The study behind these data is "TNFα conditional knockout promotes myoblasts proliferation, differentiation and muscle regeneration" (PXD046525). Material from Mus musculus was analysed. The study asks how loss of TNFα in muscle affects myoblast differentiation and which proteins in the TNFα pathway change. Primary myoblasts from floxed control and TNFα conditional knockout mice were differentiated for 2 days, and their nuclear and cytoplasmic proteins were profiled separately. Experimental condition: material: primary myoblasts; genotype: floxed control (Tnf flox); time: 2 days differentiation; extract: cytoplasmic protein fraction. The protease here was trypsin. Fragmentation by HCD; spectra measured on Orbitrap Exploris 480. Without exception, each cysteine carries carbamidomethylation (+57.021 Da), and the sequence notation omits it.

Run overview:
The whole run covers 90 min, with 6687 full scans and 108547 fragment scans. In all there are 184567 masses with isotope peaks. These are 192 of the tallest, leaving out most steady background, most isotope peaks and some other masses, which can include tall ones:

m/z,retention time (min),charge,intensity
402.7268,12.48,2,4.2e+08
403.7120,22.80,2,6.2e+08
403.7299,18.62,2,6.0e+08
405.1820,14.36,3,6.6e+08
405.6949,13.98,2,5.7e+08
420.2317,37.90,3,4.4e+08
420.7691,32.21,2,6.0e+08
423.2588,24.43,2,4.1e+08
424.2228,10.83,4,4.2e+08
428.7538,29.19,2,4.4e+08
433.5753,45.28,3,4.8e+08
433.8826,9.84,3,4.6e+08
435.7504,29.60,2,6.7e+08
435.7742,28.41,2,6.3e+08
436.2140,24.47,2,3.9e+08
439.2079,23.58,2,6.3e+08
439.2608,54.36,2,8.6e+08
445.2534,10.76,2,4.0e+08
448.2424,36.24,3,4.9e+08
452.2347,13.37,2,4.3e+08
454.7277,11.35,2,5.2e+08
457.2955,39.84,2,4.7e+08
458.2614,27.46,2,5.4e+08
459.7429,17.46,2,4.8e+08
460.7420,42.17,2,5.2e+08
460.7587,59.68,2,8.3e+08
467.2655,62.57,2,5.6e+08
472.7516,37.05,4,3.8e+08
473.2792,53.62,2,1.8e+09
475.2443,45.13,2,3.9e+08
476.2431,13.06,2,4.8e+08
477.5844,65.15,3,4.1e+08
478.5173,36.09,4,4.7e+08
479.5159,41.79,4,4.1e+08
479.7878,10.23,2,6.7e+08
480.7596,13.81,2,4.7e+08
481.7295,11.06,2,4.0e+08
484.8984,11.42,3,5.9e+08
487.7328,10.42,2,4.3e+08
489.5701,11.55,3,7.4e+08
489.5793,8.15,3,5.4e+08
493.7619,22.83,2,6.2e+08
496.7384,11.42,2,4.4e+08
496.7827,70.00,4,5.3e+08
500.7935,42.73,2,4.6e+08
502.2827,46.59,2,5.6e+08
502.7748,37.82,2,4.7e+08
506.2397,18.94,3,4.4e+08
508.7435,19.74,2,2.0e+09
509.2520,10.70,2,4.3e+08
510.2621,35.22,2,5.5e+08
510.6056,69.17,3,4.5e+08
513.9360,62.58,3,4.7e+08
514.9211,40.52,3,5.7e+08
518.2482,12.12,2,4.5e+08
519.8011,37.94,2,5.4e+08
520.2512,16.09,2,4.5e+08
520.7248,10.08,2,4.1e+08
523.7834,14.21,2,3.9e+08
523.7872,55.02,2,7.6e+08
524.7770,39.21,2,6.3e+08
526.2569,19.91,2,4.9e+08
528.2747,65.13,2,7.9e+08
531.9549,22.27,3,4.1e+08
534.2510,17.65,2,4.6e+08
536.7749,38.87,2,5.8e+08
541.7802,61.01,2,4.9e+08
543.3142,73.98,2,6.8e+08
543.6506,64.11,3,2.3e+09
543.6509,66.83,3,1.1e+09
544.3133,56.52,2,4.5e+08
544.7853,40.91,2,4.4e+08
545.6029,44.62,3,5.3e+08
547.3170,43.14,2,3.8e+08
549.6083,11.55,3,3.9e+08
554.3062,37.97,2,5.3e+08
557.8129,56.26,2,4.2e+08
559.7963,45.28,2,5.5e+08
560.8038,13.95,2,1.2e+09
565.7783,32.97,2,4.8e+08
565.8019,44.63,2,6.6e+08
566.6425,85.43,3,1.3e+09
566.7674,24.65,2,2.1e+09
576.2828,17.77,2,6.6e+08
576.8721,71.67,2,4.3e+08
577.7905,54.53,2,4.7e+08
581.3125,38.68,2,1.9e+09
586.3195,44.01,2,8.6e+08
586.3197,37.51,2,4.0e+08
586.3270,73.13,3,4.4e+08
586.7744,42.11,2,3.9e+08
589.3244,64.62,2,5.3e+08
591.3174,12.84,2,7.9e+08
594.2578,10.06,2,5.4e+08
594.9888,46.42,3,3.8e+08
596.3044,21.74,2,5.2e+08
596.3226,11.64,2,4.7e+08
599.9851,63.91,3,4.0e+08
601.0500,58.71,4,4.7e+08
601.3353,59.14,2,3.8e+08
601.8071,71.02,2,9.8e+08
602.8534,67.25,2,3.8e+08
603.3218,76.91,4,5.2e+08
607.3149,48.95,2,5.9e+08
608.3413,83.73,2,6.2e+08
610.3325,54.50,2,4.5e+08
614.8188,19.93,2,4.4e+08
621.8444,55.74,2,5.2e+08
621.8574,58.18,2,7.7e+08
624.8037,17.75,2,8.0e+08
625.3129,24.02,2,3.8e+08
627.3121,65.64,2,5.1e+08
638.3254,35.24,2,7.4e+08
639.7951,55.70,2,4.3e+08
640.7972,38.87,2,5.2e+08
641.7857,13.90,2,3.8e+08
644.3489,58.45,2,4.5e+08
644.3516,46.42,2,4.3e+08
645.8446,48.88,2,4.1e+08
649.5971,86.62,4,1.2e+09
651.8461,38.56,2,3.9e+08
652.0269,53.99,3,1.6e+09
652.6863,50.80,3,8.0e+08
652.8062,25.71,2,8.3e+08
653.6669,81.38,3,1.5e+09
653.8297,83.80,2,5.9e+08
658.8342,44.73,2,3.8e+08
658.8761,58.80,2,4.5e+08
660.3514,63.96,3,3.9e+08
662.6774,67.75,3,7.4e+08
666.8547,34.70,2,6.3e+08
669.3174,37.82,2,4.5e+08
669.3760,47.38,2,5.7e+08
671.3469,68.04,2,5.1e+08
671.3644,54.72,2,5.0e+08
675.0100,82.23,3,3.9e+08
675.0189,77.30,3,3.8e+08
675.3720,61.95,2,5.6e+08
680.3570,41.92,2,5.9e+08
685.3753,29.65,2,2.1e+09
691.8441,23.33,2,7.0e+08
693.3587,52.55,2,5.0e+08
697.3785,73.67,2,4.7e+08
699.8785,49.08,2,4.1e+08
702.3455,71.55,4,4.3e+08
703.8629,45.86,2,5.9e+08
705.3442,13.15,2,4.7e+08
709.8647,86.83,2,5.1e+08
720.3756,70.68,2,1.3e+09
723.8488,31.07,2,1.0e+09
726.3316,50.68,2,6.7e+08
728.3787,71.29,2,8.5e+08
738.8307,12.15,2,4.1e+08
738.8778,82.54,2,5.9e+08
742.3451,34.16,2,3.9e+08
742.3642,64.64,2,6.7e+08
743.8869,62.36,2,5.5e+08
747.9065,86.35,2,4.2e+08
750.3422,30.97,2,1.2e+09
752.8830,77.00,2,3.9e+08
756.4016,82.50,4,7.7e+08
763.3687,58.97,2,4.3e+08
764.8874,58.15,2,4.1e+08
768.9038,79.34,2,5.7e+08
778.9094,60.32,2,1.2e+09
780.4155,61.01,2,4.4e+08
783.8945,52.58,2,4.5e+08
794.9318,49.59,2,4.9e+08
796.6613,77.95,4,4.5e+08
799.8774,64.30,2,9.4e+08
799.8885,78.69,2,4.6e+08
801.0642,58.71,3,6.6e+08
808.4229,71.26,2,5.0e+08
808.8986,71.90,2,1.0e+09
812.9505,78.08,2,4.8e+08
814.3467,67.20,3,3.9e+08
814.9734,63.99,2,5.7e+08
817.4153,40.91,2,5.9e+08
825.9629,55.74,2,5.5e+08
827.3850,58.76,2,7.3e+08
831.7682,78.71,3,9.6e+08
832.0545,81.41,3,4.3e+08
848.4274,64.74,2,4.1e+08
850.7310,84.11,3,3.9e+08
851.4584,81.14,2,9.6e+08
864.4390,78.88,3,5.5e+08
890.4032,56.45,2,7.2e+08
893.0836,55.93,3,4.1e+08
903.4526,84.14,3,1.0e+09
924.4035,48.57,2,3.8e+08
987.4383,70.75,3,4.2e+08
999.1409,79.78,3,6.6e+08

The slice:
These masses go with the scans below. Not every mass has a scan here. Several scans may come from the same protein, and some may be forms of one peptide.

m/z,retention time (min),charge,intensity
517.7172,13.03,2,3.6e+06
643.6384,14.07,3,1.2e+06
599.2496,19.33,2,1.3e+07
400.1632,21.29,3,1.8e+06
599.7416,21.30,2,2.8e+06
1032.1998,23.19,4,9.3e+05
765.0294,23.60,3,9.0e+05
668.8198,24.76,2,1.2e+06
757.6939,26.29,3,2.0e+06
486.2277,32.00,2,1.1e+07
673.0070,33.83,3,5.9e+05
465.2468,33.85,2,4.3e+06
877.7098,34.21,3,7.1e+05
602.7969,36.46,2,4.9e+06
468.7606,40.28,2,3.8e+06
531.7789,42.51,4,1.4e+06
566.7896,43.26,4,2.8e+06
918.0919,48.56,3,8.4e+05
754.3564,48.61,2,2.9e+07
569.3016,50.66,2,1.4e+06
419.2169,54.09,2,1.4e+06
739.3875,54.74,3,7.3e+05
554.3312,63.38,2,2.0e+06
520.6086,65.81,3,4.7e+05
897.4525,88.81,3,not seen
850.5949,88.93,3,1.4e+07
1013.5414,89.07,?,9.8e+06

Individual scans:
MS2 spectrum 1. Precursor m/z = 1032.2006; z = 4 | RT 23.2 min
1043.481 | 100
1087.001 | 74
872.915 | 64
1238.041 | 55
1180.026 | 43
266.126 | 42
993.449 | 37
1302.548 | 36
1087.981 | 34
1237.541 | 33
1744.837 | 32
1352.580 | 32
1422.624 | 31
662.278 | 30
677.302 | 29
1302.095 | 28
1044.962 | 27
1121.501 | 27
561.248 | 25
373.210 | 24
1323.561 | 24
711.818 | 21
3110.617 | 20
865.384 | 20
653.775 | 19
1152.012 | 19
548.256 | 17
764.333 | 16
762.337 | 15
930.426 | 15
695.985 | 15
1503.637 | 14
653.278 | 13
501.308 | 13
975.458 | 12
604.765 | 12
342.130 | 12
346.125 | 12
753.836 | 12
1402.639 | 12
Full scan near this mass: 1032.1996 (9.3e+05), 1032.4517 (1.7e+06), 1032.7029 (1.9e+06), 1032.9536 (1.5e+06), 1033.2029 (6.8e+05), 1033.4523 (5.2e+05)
Ions assigned: 266.126: b2; 342.130: internal-PED; 346.125: internal-TED; 373.210: y3; 501.308: y4; 548.256: b5; 561.248: b10²⁺; 604.765: b11²⁺; 653.278: b12-H2O²⁺; 653.775: b12-NH3²⁺; 662.278: b12²⁺; 677.302: b6; 695.985: y19³⁺; 711.818: b13²⁺; 753.836: b14-NH3²⁺; 762.337: b14²⁺; 764.333: b7; 865.384: b8; 872.915: y16²⁺; 930.426: y17²⁺; 975.458: y8; 993.449: b9; 1043.481: y19²⁺; 1087.001: y20²⁺; 1121.501: b10; 1180.026: y22²⁺; 1237.541: y23²⁺; 1238.041: y23²⁺ isotope; 1323.561: b12; 1352.580: y25²⁺; 1422.624: b13; 1744.837: y16
Best candidate: HQPGQESTQQSDVTEDGESPEDPSGTEGQLSEEEKPEK (99%)
Protein: Seipin (Bscl2, Q9Z2E9)

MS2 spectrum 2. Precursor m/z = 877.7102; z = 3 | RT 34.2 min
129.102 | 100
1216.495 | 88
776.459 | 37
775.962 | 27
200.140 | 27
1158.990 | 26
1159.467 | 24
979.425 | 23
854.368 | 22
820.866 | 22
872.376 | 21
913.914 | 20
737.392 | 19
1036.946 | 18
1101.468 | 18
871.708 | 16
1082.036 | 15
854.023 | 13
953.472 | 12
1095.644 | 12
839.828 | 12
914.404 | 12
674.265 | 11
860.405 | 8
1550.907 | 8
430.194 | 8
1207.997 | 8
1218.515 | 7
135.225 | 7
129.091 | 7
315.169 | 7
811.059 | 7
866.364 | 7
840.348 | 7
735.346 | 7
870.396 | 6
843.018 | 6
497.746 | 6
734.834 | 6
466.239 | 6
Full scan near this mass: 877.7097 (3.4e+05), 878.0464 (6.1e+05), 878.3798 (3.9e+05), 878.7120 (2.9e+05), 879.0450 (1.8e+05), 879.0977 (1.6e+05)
Ions assigned: 200.140: b2; 315.169: b3; 430.194: b4; 466.239: y4; 674.265: b6; 734.834: y13²⁺; 737.392: y7; 820.866: y15²⁺; 839.828: b15²⁺; 870.396: y16²⁺; 871.708: precursor-H2O³⁺; 913.914: y17²⁺; 953.472: y9; 979.425: y18²⁺; 1036.946: y19²⁺; 1101.468: y20²⁺; 1158.990: y21²⁺; 1216.495: y22²⁺
Best candidate: AKDDEDMSVGDRDEDTDSAIGSFR (99%)
Protein: Serine/threonine/tyrosine-interacting-like protein 2 (Styxl2, Q148W8)

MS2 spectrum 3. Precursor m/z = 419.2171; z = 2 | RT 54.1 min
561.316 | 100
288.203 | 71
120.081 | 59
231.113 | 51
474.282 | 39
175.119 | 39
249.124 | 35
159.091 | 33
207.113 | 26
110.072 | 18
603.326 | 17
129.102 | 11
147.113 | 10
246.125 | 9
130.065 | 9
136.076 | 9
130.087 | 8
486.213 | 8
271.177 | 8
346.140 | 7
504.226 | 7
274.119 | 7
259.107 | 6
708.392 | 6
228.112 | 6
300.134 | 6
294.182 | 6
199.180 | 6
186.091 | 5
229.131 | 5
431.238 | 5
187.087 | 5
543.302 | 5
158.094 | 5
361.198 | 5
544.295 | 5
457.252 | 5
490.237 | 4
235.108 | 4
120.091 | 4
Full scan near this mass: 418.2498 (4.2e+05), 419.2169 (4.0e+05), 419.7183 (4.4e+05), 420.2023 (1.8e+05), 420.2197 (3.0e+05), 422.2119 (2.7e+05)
Ions assigned: no assignments
Best candidate: unassigned

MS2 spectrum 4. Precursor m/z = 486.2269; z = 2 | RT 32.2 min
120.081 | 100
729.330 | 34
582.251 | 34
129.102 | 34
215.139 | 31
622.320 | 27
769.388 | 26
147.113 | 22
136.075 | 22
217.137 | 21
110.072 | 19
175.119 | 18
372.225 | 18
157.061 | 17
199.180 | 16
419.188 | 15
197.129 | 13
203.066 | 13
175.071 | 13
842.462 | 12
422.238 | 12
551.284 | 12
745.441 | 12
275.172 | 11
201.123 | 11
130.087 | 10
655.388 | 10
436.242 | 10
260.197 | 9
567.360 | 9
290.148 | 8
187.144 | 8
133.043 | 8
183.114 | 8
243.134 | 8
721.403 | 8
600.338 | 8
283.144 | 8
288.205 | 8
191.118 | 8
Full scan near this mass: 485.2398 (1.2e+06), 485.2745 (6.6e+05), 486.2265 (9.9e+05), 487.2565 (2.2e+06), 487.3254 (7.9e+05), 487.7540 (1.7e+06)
Ions assigned: 120.081: imm. F; 129.102: y1-H2O; 130.087: y1-NH3; 147.113: y1; 175.071: a2; 201.123: y2-NH3; 203.066: b2; 275.172: y3; 422.238: y4; 551.284: y5; 622.320: y6; 769.388: y7
Best candidate: SDFAEFGAK (99%)
Protein: Serine/threonine/tyrosine-interacting-like protein 2 (Styxl2, Q148W8)

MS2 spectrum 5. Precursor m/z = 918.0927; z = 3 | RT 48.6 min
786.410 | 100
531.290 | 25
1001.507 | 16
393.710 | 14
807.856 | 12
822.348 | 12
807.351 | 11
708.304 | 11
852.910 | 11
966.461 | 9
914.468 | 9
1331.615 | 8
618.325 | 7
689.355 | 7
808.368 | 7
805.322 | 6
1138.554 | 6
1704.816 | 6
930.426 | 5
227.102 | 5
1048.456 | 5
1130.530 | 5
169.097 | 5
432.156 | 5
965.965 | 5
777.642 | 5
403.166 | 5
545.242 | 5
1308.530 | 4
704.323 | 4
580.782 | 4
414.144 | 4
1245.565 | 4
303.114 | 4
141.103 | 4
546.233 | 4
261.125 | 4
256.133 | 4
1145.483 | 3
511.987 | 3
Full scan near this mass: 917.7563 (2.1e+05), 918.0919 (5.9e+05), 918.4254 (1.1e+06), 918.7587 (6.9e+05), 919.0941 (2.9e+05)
Ions assigned: 141.103: internal-PA-CO; 169.097: internal-PA; 227.102: internal-PE; 261.125: internal-PY; 303.114: internal-CAA; 393.710: y8²⁺; 403.166: b3; 432.156: internal-ECAA; 531.290: y5; 545.242: b5; 618.325: y6; 689.355: y7; 704.323: internal-PYLSNE; 708.304: b6; 786.410: y8; 805.322: b7-NH3; 822.348: b7; 852.910: y16²⁺; 914.468: y9; 965.965: y18²⁺; 966.461: y18²⁺ isotope; 1001.507: y10; 1048.456: b9; 1130.530: y11; 1145.483: b10; 1331.615: y13; 1704.816: y16
Best candidate: IECAAYNPEPYLSNESQPASPSTAR (99%)
Protein: Rho guanine nucleotide exchange factor 10 (Arhgef10, Q8C033)

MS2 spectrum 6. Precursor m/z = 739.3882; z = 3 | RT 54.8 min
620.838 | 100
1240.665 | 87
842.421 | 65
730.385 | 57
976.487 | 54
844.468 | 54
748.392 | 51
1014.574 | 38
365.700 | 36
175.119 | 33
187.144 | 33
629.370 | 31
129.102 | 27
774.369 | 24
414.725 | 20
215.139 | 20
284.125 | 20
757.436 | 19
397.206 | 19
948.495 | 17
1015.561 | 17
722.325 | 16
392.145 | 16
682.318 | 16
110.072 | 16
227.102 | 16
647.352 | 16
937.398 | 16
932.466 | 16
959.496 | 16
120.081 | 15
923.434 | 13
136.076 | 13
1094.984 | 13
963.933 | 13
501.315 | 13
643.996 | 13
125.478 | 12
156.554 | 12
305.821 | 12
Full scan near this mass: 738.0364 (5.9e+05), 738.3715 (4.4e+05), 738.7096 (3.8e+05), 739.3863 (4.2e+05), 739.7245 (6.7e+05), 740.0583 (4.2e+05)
Ions assigned: 110.072: imm. H; 175.119: y1; 187.144: internal-LT-CO; 215.139: internal-LT; 227.102: internal-PE; 284.125: internal-PEG; 365.700: b7-H2O²⁺; 397.206: internal-PEAV; 501.315: y4; 620.838: y11²⁺; 629.370: y5; 647.352: b6; 730.385: b7-H2O; 748.392: b7; 757.436: y6; 844.468: y7; 948.495: a9; 976.487: b9; 1014.574: y9; 1240.665: y11
Best candidate: HPEAVLTPMPEGLSQQQVVR (90%)
Protein: Rho guanine nucleotide exchange factor 10 (Arhgef10, Q8C033)

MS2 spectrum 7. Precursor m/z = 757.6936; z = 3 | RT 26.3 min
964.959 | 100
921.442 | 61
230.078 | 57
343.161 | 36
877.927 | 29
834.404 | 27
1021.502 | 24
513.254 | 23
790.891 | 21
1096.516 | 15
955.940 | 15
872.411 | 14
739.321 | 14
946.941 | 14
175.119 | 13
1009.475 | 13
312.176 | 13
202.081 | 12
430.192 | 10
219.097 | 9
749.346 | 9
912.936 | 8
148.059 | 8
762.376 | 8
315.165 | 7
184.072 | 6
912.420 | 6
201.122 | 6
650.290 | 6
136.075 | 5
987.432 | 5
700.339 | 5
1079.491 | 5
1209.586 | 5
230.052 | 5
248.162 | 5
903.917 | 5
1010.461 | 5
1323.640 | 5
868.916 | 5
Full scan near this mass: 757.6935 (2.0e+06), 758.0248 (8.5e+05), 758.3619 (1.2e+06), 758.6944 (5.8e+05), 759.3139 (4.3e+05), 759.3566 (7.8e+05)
Ions assigned: 175.119: y1; 201.122: internal-LS; 202.081: a2; 230.078: b2; 312.176: y2; 315.165: a3; 343.161: b3; 430.192: b4; 700.339: b14²⁺; 762.376: y14²⁺; 790.891: y15²⁺; 834.404: y16²⁺; 868.916: y17-H2O²⁺; 872.411: y8; 877.927: y17²⁺; 912.420: y18-H2O²⁺; 912.936: y18-NH3²⁺; 921.442: y18²⁺; 955.940: y19-H2O²⁺; 964.959: y19²⁺; 1009.475: y9; 1021.502: y20²⁺; 1079.491: y10-NH3; 1096.516: y10; 1209.586: y11; 1323.640: y12
Best candidate: NDLSSSSGSLNLSHGSSSLEHR (99%)
Protein: Rho guanine nucleotide exchange factor 10 (Arhgef10, Q8C033)

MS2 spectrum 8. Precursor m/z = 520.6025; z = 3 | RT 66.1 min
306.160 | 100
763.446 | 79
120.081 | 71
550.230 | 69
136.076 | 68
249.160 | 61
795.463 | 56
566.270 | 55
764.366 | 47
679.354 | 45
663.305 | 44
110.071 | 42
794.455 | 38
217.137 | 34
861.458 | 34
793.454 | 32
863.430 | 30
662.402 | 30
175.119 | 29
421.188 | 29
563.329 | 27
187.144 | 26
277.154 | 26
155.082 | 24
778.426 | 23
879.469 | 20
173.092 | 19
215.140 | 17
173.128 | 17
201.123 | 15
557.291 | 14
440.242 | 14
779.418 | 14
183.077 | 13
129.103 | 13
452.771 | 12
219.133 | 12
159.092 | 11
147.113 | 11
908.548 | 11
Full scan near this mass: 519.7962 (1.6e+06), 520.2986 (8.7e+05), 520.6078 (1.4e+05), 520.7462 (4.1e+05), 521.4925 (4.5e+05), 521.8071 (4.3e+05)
Ions assigned: 110.071: imm. H; 120.081: imm. F; 173.092: a2; 173.128: internal-VT-CO; 175.119: y1; 183.077: b2-H2O; 187.144: internal-TL-CO; 201.123: internal-VT; 215.140: internal-TL; 306.160: y2; 421.188: y3; 440.242: b8-H2O²⁺; 550.230: y4; 557.291: y9²⁺; 566.270: b5-H2O; 663.305: y5; 679.354: b6-H2O; 764.366: y6; 778.426: b7-H2O; 863.430: y7; 879.469: b8-H2O
Best candidate: EAFVHIVTLEDMR (99%)
Protein: RNA-binding protein 12 (Rbm12, Q8R4X3)

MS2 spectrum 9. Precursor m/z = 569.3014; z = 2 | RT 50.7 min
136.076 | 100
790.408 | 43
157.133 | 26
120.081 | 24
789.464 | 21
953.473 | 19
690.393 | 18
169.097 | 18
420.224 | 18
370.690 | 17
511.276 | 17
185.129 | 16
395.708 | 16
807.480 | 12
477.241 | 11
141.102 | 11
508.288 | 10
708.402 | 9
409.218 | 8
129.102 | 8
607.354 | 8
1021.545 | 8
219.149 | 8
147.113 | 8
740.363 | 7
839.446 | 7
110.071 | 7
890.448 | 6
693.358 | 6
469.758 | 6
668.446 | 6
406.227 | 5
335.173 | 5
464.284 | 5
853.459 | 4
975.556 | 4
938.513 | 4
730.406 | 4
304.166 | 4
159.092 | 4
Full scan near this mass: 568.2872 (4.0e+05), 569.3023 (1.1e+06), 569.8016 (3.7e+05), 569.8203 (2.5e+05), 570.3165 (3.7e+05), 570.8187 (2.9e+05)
Ions assigned: 120.081: imm. F; 129.102: y1-H2O; 136.076: imm. Y; 147.113: y1; 157.133: a2; 185.129: b2; 395.708: y7²⁺; 464.284: y4; 477.241: y8²⁺; 693.358: y6; 790.408: y7; 953.473: y8
Best candidate: AIYPNDGFLK (99%)
Protein: Serine/threonine/tyrosine-interacting-like protein 2 (Styxl2, Q148W8)

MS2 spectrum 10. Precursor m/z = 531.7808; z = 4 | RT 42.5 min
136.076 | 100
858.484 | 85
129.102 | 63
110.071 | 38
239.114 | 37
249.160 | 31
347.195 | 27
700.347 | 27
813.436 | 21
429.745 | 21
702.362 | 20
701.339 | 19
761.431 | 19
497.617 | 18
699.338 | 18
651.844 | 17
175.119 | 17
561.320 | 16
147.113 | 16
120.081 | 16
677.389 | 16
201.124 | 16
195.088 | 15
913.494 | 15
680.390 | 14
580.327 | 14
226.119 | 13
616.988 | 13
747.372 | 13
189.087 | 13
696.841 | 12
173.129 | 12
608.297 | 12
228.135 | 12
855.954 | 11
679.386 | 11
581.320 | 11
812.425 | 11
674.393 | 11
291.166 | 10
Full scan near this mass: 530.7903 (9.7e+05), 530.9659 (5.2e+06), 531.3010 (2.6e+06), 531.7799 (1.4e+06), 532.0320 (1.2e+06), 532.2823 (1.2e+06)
Ions assigned: 110.071: imm. H; 136.076: imm. Y; 173.129: internal-SL-CO; 175.119: y1; 189.087: internal-TS; 195.088: internal-HG; 201.124: internal-SL; 249.160: a2; 429.745: y7²⁺; 561.320: y4; 608.297: b5; 651.844: y11²⁺; 674.393: y5; 702.362: y12²⁺; 761.431: y6; 855.954: y15²⁺; 858.484: y7
Best candidate: YLHHGLTSDNKPSLSWLR (99%)
Protein: Rho GTPase-activating protein 1 (Arhgap1, Q5FWK3)

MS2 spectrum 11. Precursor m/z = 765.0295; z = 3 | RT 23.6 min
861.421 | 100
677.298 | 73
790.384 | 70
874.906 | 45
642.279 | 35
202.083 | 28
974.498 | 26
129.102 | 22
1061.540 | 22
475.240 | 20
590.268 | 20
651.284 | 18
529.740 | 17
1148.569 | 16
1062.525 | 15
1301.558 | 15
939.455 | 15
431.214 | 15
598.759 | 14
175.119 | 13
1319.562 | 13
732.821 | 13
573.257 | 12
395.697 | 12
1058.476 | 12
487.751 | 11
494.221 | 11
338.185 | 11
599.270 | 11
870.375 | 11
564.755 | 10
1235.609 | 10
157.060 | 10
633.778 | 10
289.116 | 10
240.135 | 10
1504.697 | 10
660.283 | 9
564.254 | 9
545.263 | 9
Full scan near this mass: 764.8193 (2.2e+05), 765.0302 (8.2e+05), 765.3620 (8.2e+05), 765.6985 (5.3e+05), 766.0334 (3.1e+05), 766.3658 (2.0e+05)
Ions assigned: 175.119: y1; 202.083: b2; 289.116: b3; 338.185: y2; 395.697: y6²⁺; 431.214: y7²⁺; 475.240: y3; 487.751: y8²⁺; 494.221: b9²⁺; 529.740: b10²⁺; 545.263: b5; 564.254: b11-H2O²⁺; 564.755: b11-H2O²⁺ isotope; 573.257: b11²⁺; 590.268: y4; 651.284: b13-H2O²⁺; 660.283: b13²⁺; 677.298: y5; 790.384: y6; 861.421: y7; 874.906: y16²⁺; 974.498: y8; 1058.476: b10; 1061.540: y9; 1148.569: y10; 1235.609: y11; 1301.558: b13-H2O; 1319.562: b13; 1504.697: y14-H2O
Best candidate: SNSQKPETDASSSLAISDHYR (99%)
Protein: Serine/threonine/tyrosine-interacting-like protein 2 (Styxl2, Q148W8)

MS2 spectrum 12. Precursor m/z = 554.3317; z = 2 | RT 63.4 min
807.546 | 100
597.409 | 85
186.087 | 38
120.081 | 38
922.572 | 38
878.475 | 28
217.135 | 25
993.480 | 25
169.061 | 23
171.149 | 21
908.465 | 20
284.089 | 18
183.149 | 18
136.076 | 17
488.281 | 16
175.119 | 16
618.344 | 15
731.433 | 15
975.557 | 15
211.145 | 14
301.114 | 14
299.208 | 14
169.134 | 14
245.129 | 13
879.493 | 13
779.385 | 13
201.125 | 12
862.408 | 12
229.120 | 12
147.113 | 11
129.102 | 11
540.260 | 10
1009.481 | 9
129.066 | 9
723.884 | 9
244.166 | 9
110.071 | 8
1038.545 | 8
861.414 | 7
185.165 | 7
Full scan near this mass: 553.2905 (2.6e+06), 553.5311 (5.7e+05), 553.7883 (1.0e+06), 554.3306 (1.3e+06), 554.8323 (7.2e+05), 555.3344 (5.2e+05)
Ions assigned: 169.061: b2-NH3; 175.119: y1; 183.149: internal-PI-CO; 186.087: b2; 211.145: internal-PI; 284.089: b3-NH3; 299.208: y5²⁺; 301.114: b3; 597.409: y5; 807.546: y7; 922.572: y8
Best candidate: GQDPIPIVLR (75%)
Protein: Rho GTPase-activating protein 1 (Arhgap1, Q5FWK3), if the peptide is right

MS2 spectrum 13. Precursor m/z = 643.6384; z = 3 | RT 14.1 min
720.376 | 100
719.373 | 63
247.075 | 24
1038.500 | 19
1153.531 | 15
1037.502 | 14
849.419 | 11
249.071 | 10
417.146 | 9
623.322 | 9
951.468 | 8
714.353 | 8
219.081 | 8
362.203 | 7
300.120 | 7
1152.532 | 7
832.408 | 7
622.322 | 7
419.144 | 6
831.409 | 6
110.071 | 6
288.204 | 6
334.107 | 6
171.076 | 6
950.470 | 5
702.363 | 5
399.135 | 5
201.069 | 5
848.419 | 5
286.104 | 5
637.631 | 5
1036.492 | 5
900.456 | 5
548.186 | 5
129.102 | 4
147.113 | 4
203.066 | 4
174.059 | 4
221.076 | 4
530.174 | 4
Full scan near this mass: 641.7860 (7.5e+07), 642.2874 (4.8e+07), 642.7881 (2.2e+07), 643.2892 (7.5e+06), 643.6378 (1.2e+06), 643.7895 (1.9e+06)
Ions assigned: 110.071: imm. H; 288.204: y2; 637.631: precursor-H2O³⁺; 714.353: y6; 900.456: y8
Best candidate: HTLSESSASESVSSHDIR (60%)
Protein: Serine/threonine/tyrosine-interacting-like protein 2 (Styxl2, Q148W8), if the peptide is right

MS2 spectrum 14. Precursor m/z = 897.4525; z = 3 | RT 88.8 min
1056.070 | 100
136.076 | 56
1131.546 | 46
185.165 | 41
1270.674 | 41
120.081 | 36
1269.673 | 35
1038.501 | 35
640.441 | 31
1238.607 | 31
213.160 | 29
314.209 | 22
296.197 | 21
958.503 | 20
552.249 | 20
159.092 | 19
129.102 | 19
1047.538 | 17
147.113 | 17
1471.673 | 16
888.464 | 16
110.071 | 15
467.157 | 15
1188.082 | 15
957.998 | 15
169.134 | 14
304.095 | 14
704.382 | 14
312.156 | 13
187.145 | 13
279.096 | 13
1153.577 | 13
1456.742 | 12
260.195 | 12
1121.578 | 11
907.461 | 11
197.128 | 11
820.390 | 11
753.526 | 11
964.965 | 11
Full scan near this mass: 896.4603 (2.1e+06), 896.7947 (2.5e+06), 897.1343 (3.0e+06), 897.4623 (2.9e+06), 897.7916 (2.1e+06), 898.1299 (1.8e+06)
Ions assigned: 110.071: imm. H; 120.081: imm. F; 129.102: y1-H2O; 136.076: imm. Y; 147.113: y1; 187.145: y3²⁺; 260.195: y2; 279.096: b2; 304.095: internal-N[Deamidated]MG; 312.156: internal-PVD; 467.157: b4; 640.441: y6; 753.526: y7; 957.998: y16²⁺; 958.503: y16²⁺ isotope; 1047.538: y18-NH3²⁺; 1056.070: y18²⁺
Best candidate: YN[Deamidated]MGLPVDFDQYNELHLPAVILK (90%)
Protein: Rho GTPase-activating protein 1 (Arhgap1, Q5FWK3)

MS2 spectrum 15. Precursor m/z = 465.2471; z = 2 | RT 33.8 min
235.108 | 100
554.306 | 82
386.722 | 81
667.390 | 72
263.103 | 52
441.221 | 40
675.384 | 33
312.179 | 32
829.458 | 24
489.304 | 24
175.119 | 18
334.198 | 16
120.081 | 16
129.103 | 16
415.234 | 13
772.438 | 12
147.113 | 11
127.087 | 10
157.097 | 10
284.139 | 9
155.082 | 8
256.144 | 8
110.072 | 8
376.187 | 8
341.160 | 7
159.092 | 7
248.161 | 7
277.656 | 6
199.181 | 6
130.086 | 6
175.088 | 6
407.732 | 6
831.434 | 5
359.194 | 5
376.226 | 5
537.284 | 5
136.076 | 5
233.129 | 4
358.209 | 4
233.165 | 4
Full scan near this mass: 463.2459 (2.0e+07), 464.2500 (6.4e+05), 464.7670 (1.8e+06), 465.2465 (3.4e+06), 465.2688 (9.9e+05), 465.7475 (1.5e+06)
Ions assigned: 110.072: imm. H; 120.081: imm. F; 175.119: y1; 235.108: a2; 263.103: b2; 277.656: y4²⁺; 312.179: y2; 334.198: y5²⁺; 376.187: b3; 407.732: y6²⁺; 441.221: y3; 537.284: y4-NH3; 554.306: y4; 667.390: y5
Best candidate: DFLLEHR (99%)
Protein: Syntaxin-18 (Stx18, Q8VDS8)

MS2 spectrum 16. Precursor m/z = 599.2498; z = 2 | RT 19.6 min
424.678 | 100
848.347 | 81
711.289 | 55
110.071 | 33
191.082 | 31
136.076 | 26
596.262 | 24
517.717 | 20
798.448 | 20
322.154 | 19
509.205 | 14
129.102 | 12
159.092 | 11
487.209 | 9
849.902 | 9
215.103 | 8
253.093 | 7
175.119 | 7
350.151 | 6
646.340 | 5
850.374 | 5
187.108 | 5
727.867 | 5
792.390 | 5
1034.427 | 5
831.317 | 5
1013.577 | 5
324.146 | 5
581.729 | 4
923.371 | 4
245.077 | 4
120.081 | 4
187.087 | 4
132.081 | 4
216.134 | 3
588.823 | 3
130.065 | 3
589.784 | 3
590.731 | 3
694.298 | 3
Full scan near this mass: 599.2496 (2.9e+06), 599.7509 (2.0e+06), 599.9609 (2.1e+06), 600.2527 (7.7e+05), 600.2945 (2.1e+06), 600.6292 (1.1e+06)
Ions assigned: 110.071: imm. H; 120.081: imm. F; 136.076: imm. Y; 159.092: imm. W; 175.119: y1; 253.093: internal-HD; 322.154: a2; 324.146: internal-WH; 350.151: b2; 424.678: y6²⁺; 487.209: b3; 509.205: y7-NH3²⁺; 517.717: y7²⁺; 590.731: precursor-NH3²⁺; 596.262: y4; 711.289: y5; 831.317: y6-NH3; 848.347: y6; 1034.427: y7
Best candidate: YWHDNCFR (99%)
Protein: Four and a half LIM domains protein 1 (Fhl1, P97447)

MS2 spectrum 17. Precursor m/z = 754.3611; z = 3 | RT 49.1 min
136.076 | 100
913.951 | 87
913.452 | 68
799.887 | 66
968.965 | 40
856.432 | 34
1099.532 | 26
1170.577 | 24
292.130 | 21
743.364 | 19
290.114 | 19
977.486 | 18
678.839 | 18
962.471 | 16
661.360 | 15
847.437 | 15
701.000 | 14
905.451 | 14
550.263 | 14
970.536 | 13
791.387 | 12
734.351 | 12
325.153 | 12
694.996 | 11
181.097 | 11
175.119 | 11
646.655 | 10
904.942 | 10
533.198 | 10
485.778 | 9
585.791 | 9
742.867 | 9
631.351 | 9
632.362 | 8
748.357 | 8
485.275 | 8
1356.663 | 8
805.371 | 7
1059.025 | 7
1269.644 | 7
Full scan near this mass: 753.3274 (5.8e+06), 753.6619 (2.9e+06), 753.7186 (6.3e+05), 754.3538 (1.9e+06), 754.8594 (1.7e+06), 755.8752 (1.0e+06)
Ions assigned: 136.076: imm. Y; 175.119: y1; 290.114: b3-H2O; 292.130: internal-YQ; 533.198: b5-NH3; 550.263: y9²⁺; 585.791: y10²⁺; 661.360: y6; 678.839: y12²⁺; 734.351: y13-NH3²⁺; 742.867: y13²⁺; 748.357: precursor-H2O³⁺; 791.387: y14-NH3²⁺; 799.887: y14²⁺; 847.437: y7; 856.432: y15²⁺; 904.942: y16-NH3²⁺; 905.451: y16-NH3²⁺ isotope; 913.452: y16²⁺; 913.951: y16²⁺ isotope; 962.471: y8; 968.965: y17-NH3²⁺; 977.486: y17²⁺; 1059.025: y18²⁺; 1099.532: y9; 1170.577: y10; 1269.644: y11; 1356.663: y12
Best candidate: GSYQNLNQSVAHDWTSGLQR (99%)
Protein: Rho guanine nucleotide exchange factor 10 (Arhgef10, Q8C033)

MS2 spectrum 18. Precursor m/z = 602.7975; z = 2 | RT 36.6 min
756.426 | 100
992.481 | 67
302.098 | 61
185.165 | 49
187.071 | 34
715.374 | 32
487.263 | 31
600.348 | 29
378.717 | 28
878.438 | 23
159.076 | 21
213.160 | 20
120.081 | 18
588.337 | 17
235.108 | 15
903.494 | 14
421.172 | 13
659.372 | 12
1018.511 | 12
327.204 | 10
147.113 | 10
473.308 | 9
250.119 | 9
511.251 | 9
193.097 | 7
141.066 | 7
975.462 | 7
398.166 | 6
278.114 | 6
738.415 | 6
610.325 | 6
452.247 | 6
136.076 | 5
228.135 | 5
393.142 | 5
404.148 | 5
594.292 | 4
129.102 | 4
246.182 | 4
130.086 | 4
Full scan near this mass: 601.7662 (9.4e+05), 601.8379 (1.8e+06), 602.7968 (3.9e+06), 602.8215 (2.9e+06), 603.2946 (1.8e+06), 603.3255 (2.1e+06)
Ions assigned: no assignments
Best candidate: unidentified

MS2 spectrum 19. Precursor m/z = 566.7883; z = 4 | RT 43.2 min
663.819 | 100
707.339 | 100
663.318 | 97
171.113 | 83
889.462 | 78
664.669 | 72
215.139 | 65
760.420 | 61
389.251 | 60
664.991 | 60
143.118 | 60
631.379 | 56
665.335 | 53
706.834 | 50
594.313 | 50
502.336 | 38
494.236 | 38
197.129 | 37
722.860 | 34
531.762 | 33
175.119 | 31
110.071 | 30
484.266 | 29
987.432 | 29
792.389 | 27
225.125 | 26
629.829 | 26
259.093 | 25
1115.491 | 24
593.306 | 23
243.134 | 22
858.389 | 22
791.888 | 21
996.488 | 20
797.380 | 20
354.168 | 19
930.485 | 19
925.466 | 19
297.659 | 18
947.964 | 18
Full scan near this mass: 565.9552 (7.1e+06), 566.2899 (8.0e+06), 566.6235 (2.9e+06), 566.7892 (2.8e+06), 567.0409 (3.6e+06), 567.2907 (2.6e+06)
Ions assigned: 110.071: imm. H; 175.119: y1; 297.659: y5²⁺; 494.236: b4; 531.762: y9²⁺; 593.306: b5; 594.313: y5; 629.829: y11²⁺; 665.335: y12²⁺; 707.339: b6; 722.860: y13²⁺; 925.466: y8
Best candidate: HLQDVNIDAPVHSMLPGHQR (99%)
Protein: Rho guanine nucleotide exchange factor 10 (Arhgef10, Q8C033)

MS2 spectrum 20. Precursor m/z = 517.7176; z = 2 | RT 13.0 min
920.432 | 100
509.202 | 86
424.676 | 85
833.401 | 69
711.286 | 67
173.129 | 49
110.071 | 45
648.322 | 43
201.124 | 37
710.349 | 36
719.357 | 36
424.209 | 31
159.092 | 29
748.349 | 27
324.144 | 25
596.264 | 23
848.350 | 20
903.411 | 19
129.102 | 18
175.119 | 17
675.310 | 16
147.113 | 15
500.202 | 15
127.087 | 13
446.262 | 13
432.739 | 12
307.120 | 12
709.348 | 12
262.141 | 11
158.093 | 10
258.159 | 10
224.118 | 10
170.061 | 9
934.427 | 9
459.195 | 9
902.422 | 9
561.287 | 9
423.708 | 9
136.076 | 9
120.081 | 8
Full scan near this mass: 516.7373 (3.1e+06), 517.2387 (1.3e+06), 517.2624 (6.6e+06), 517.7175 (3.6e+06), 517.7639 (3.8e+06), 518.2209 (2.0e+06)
Compared with scan 16, the neutral mass is about 163.06 Da lighter. The peaks in common include that scan's y1, y4, y5, y6 and y6²⁺. Moved by the same mass: scan 16's b3 to 324.144 (b2 here).
Ions assigned: 110.071: imm. H; 120.081: imm. F; 158.093: y1-NH3; 159.092: imm. W; 175.119: y1; 324.144: b2; 424.676: y6²⁺; 509.202: precursor-NH3²⁺; 596.264: y4; 711.286: y5; 848.350: y6
Best candidate: WHDNCFR (95%)
Protein: Four and a half LIM domains protein 1 (Fhl1, P97447)

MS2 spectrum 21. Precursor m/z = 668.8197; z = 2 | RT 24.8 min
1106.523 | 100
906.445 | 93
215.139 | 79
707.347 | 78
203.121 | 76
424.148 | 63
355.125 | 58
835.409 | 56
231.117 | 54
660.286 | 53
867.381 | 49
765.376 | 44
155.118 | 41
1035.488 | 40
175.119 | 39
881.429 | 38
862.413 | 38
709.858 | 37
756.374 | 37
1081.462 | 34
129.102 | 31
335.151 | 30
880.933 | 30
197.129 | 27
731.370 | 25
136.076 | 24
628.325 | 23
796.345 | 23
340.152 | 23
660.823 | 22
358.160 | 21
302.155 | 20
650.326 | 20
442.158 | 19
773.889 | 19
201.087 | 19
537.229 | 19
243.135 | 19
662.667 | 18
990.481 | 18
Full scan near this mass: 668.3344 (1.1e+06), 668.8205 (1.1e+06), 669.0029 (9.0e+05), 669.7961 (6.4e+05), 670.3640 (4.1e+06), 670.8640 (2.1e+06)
Ions assigned: 175.119: y1; 203.121: a2; 231.117: b2; 302.155: b3; 650.326: y5; 707.347: y6; 835.409: y7; 906.445: y8; 1035.488: y9; 1106.523: y10
Best candidate: VMAEAQGFQEAR (99%)
Protein: Tumor necrosis factor receptor superfamily member 1B (Tnfrsf1b, P25119)

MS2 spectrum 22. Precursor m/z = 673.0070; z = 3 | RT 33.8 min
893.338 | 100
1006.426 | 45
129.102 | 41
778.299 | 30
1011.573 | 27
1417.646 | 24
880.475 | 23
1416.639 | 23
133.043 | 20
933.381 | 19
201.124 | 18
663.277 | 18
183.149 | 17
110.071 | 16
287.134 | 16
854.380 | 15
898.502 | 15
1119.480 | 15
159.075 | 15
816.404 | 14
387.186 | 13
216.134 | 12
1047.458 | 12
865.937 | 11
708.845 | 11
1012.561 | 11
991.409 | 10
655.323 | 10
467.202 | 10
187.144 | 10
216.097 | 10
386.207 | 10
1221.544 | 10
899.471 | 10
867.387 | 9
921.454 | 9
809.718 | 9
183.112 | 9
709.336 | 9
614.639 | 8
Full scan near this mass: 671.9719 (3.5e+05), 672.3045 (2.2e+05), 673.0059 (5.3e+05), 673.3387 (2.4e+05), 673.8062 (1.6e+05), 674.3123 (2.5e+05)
Ions assigned: 129.102: y1-H2O; 159.075: b2; 183.112: internal-VT-H2O; 201.124: internal-VT; 216.097: internal-SQ; 216.134: internal-SK; 287.134: b3; 386.207: b4; 387.186: y3-H2O; 663.277: y5; 708.845: y12²⁺; 778.299: y6; 816.404: y14²⁺; 865.937: y15²⁺; 880.475: b9-H2O; 893.338: y7; 898.502: b9; 921.454: y16-NH3²⁺; 1006.426: y8; 1011.573: b10
Best candidate: ASQVSKPVTLIDDEEEEK (99%)
Protein: Serine/threonine/tyrosine-interacting-like protein 2 (Styxl2, Q148W8)

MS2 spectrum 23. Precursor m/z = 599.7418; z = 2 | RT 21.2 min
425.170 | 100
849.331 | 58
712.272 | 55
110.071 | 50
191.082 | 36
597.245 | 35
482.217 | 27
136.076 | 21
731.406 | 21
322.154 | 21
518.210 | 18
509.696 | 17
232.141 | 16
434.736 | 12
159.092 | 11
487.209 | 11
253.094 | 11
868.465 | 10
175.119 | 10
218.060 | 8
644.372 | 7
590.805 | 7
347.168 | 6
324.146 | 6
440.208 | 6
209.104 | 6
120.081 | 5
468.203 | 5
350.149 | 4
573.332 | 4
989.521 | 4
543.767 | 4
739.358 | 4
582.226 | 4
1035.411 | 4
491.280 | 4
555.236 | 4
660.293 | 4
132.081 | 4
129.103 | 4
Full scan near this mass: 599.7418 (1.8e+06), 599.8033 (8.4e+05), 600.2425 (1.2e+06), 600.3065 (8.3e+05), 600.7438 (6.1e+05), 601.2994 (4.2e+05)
Relative to scan 16, the neutral mass is about 0.98 Da heavier. Shared peaks include scan 16's b2, b3 and y1. Shifted by that mass, divided by the ion's charge: that scan's y4 to 597.245, y5 to 712.272, y6 to 849.331, y6²⁺ to 425.170, y7 to 1035.411.
Ions assigned: 110.071: imm. H; 120.081: imm. F; 136.076: imm. Y; 159.092: imm. W; 175.119: y1; 253.094: internal-HD; 322.154: a2; 324.146: internal-WH; 350.149: b2; 425.170: y6²⁺; 482.217: y3; 487.209: b3; 509.696: y7-NH3²⁺; 518.210: y7²⁺; 597.245: y4; 712.272: y5; 849.331: y6; 1035.411: y7
Best candidate: YWHDN[Deamidated]CFR (99%)
Protein: Four and a half LIM domains protein 1 (Fhl1, P97447)

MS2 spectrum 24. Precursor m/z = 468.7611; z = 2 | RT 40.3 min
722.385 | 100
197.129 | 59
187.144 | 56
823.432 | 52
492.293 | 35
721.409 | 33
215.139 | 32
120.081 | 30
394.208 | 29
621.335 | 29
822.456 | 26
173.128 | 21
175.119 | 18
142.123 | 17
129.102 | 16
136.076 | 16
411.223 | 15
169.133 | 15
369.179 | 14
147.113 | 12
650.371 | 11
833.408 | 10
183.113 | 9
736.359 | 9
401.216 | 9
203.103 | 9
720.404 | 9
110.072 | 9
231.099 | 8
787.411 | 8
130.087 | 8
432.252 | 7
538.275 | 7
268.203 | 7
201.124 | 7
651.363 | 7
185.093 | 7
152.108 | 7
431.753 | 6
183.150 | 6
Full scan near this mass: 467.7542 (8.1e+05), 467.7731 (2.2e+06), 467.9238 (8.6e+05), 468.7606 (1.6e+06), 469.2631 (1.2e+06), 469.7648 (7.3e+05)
Ions assigned: 120.081: imm. F; 175.119: y1; 185.093: internal-TT-H2O; 187.144: a2; 197.129: b2-H2O; 203.103: internal-TT; 215.139: b2; 231.099: internal-TE; 492.293: y4; 621.335: y5; 722.385: y6; 823.432: y7
Best candidate: LTTEGIFR (99%)
Protein: Rho GTPase-activating protein 1 (Arhgap1, Q5FWK3)

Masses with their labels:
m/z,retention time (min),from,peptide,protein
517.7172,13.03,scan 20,WHDNCFR,Fhl1
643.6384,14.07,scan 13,HTLSESSASESVSSHDIR (uncertain),"Styxl2, if the peptide is right"
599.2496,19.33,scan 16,YWHDNCFR,Fhl1
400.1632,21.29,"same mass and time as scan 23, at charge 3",YWHDN[Deamidated]CFR,Fhl1
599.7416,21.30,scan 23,YWHDN[Deamidated]CFR,Fhl1
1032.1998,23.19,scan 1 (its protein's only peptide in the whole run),HQPGQESTQQSDVTEDGESPEDPSGTEGQLSEEEKPEK,Bscl2 (rests on one peptide)
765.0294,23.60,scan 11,SNSQKPETDASSSLAISDHYR,Styxl2
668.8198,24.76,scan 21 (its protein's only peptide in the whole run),VMAEAQGFQEAR,Tnfrsf1b (rests on one peptide)
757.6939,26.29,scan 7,NDLSSSSGSLNLSHGSSSLEHR,Arhgef10
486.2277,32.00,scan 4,SDFAEFGAK,Styxl2
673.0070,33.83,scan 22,ASQVSKPVTLIDDEEEEK,Styxl2
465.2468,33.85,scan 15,DFLLEHR,Stx18
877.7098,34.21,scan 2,AKDDEDMSVGDRDEDTDSAIGSFR,Styxl2
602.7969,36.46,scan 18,unlabelled,-
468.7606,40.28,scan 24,LTTEGIFR,Arhgap1
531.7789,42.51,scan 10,YLHHGLTSDNKPSLSWLR,Arhgap1
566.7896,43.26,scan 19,HLQDVNIDAPVHSMLPGHQR,Arhgef10
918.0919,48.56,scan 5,IECAAYNPEPYLSNESQPASPSTAR,Arhgef10
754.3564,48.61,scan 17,GSYQNLNQSVAHDWTSGLQR,Arhgef10
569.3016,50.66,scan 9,AIYPNDGFLK,Styxl2
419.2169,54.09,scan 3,unlabelled,-
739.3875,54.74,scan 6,HPEAVLTPMPEGLSQQQVVR,Arhgef10
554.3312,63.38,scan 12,GQDPIPIVLR (uncertain),"Arhgap1, if the peptide is right"
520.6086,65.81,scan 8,EAFVHIVTLEDMR,Rbm12
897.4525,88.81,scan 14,YN[Deamidated]MGLPVDFDQYNELHLPAVILK,Arhgap1
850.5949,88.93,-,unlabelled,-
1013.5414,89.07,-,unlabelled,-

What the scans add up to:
- Scans 2, 4, 9, 11 and 22: 5 peptides of Serine/threonine/tyrosine-interacting-like protein 2 (Styxl2, Q148W8). These scans cover residues 260-269, 326-343, 855-878, 883-903 and 1057-1065 of its 1138 residues. Scan 13 may belong here too.
- Scans 5, 6, 7, 17 and 19: 5 peptides of Rho guanine nucleotide exchange factor 10 (Arhgef10, Q8C033). These scans cover residues 379-398, 751-770, 872-896, 1119-1138 and 1254-1275 of its 1345 residues.
- Scans 10, 14 and 24: 3 peptides of Rho GTPase-activating protein 1 (Arhgap1, Q5FWK3). These scans cover residues 124-141, 275-282 and 297-319 of its 439 residues. Scan 12 may belong here too.
- Scans 16, 20 and 23: 2 peptides of Four and a half LIM domains protein 1 (Fhl1, P97447). These scans cover residues 60-67 of its 280 residues.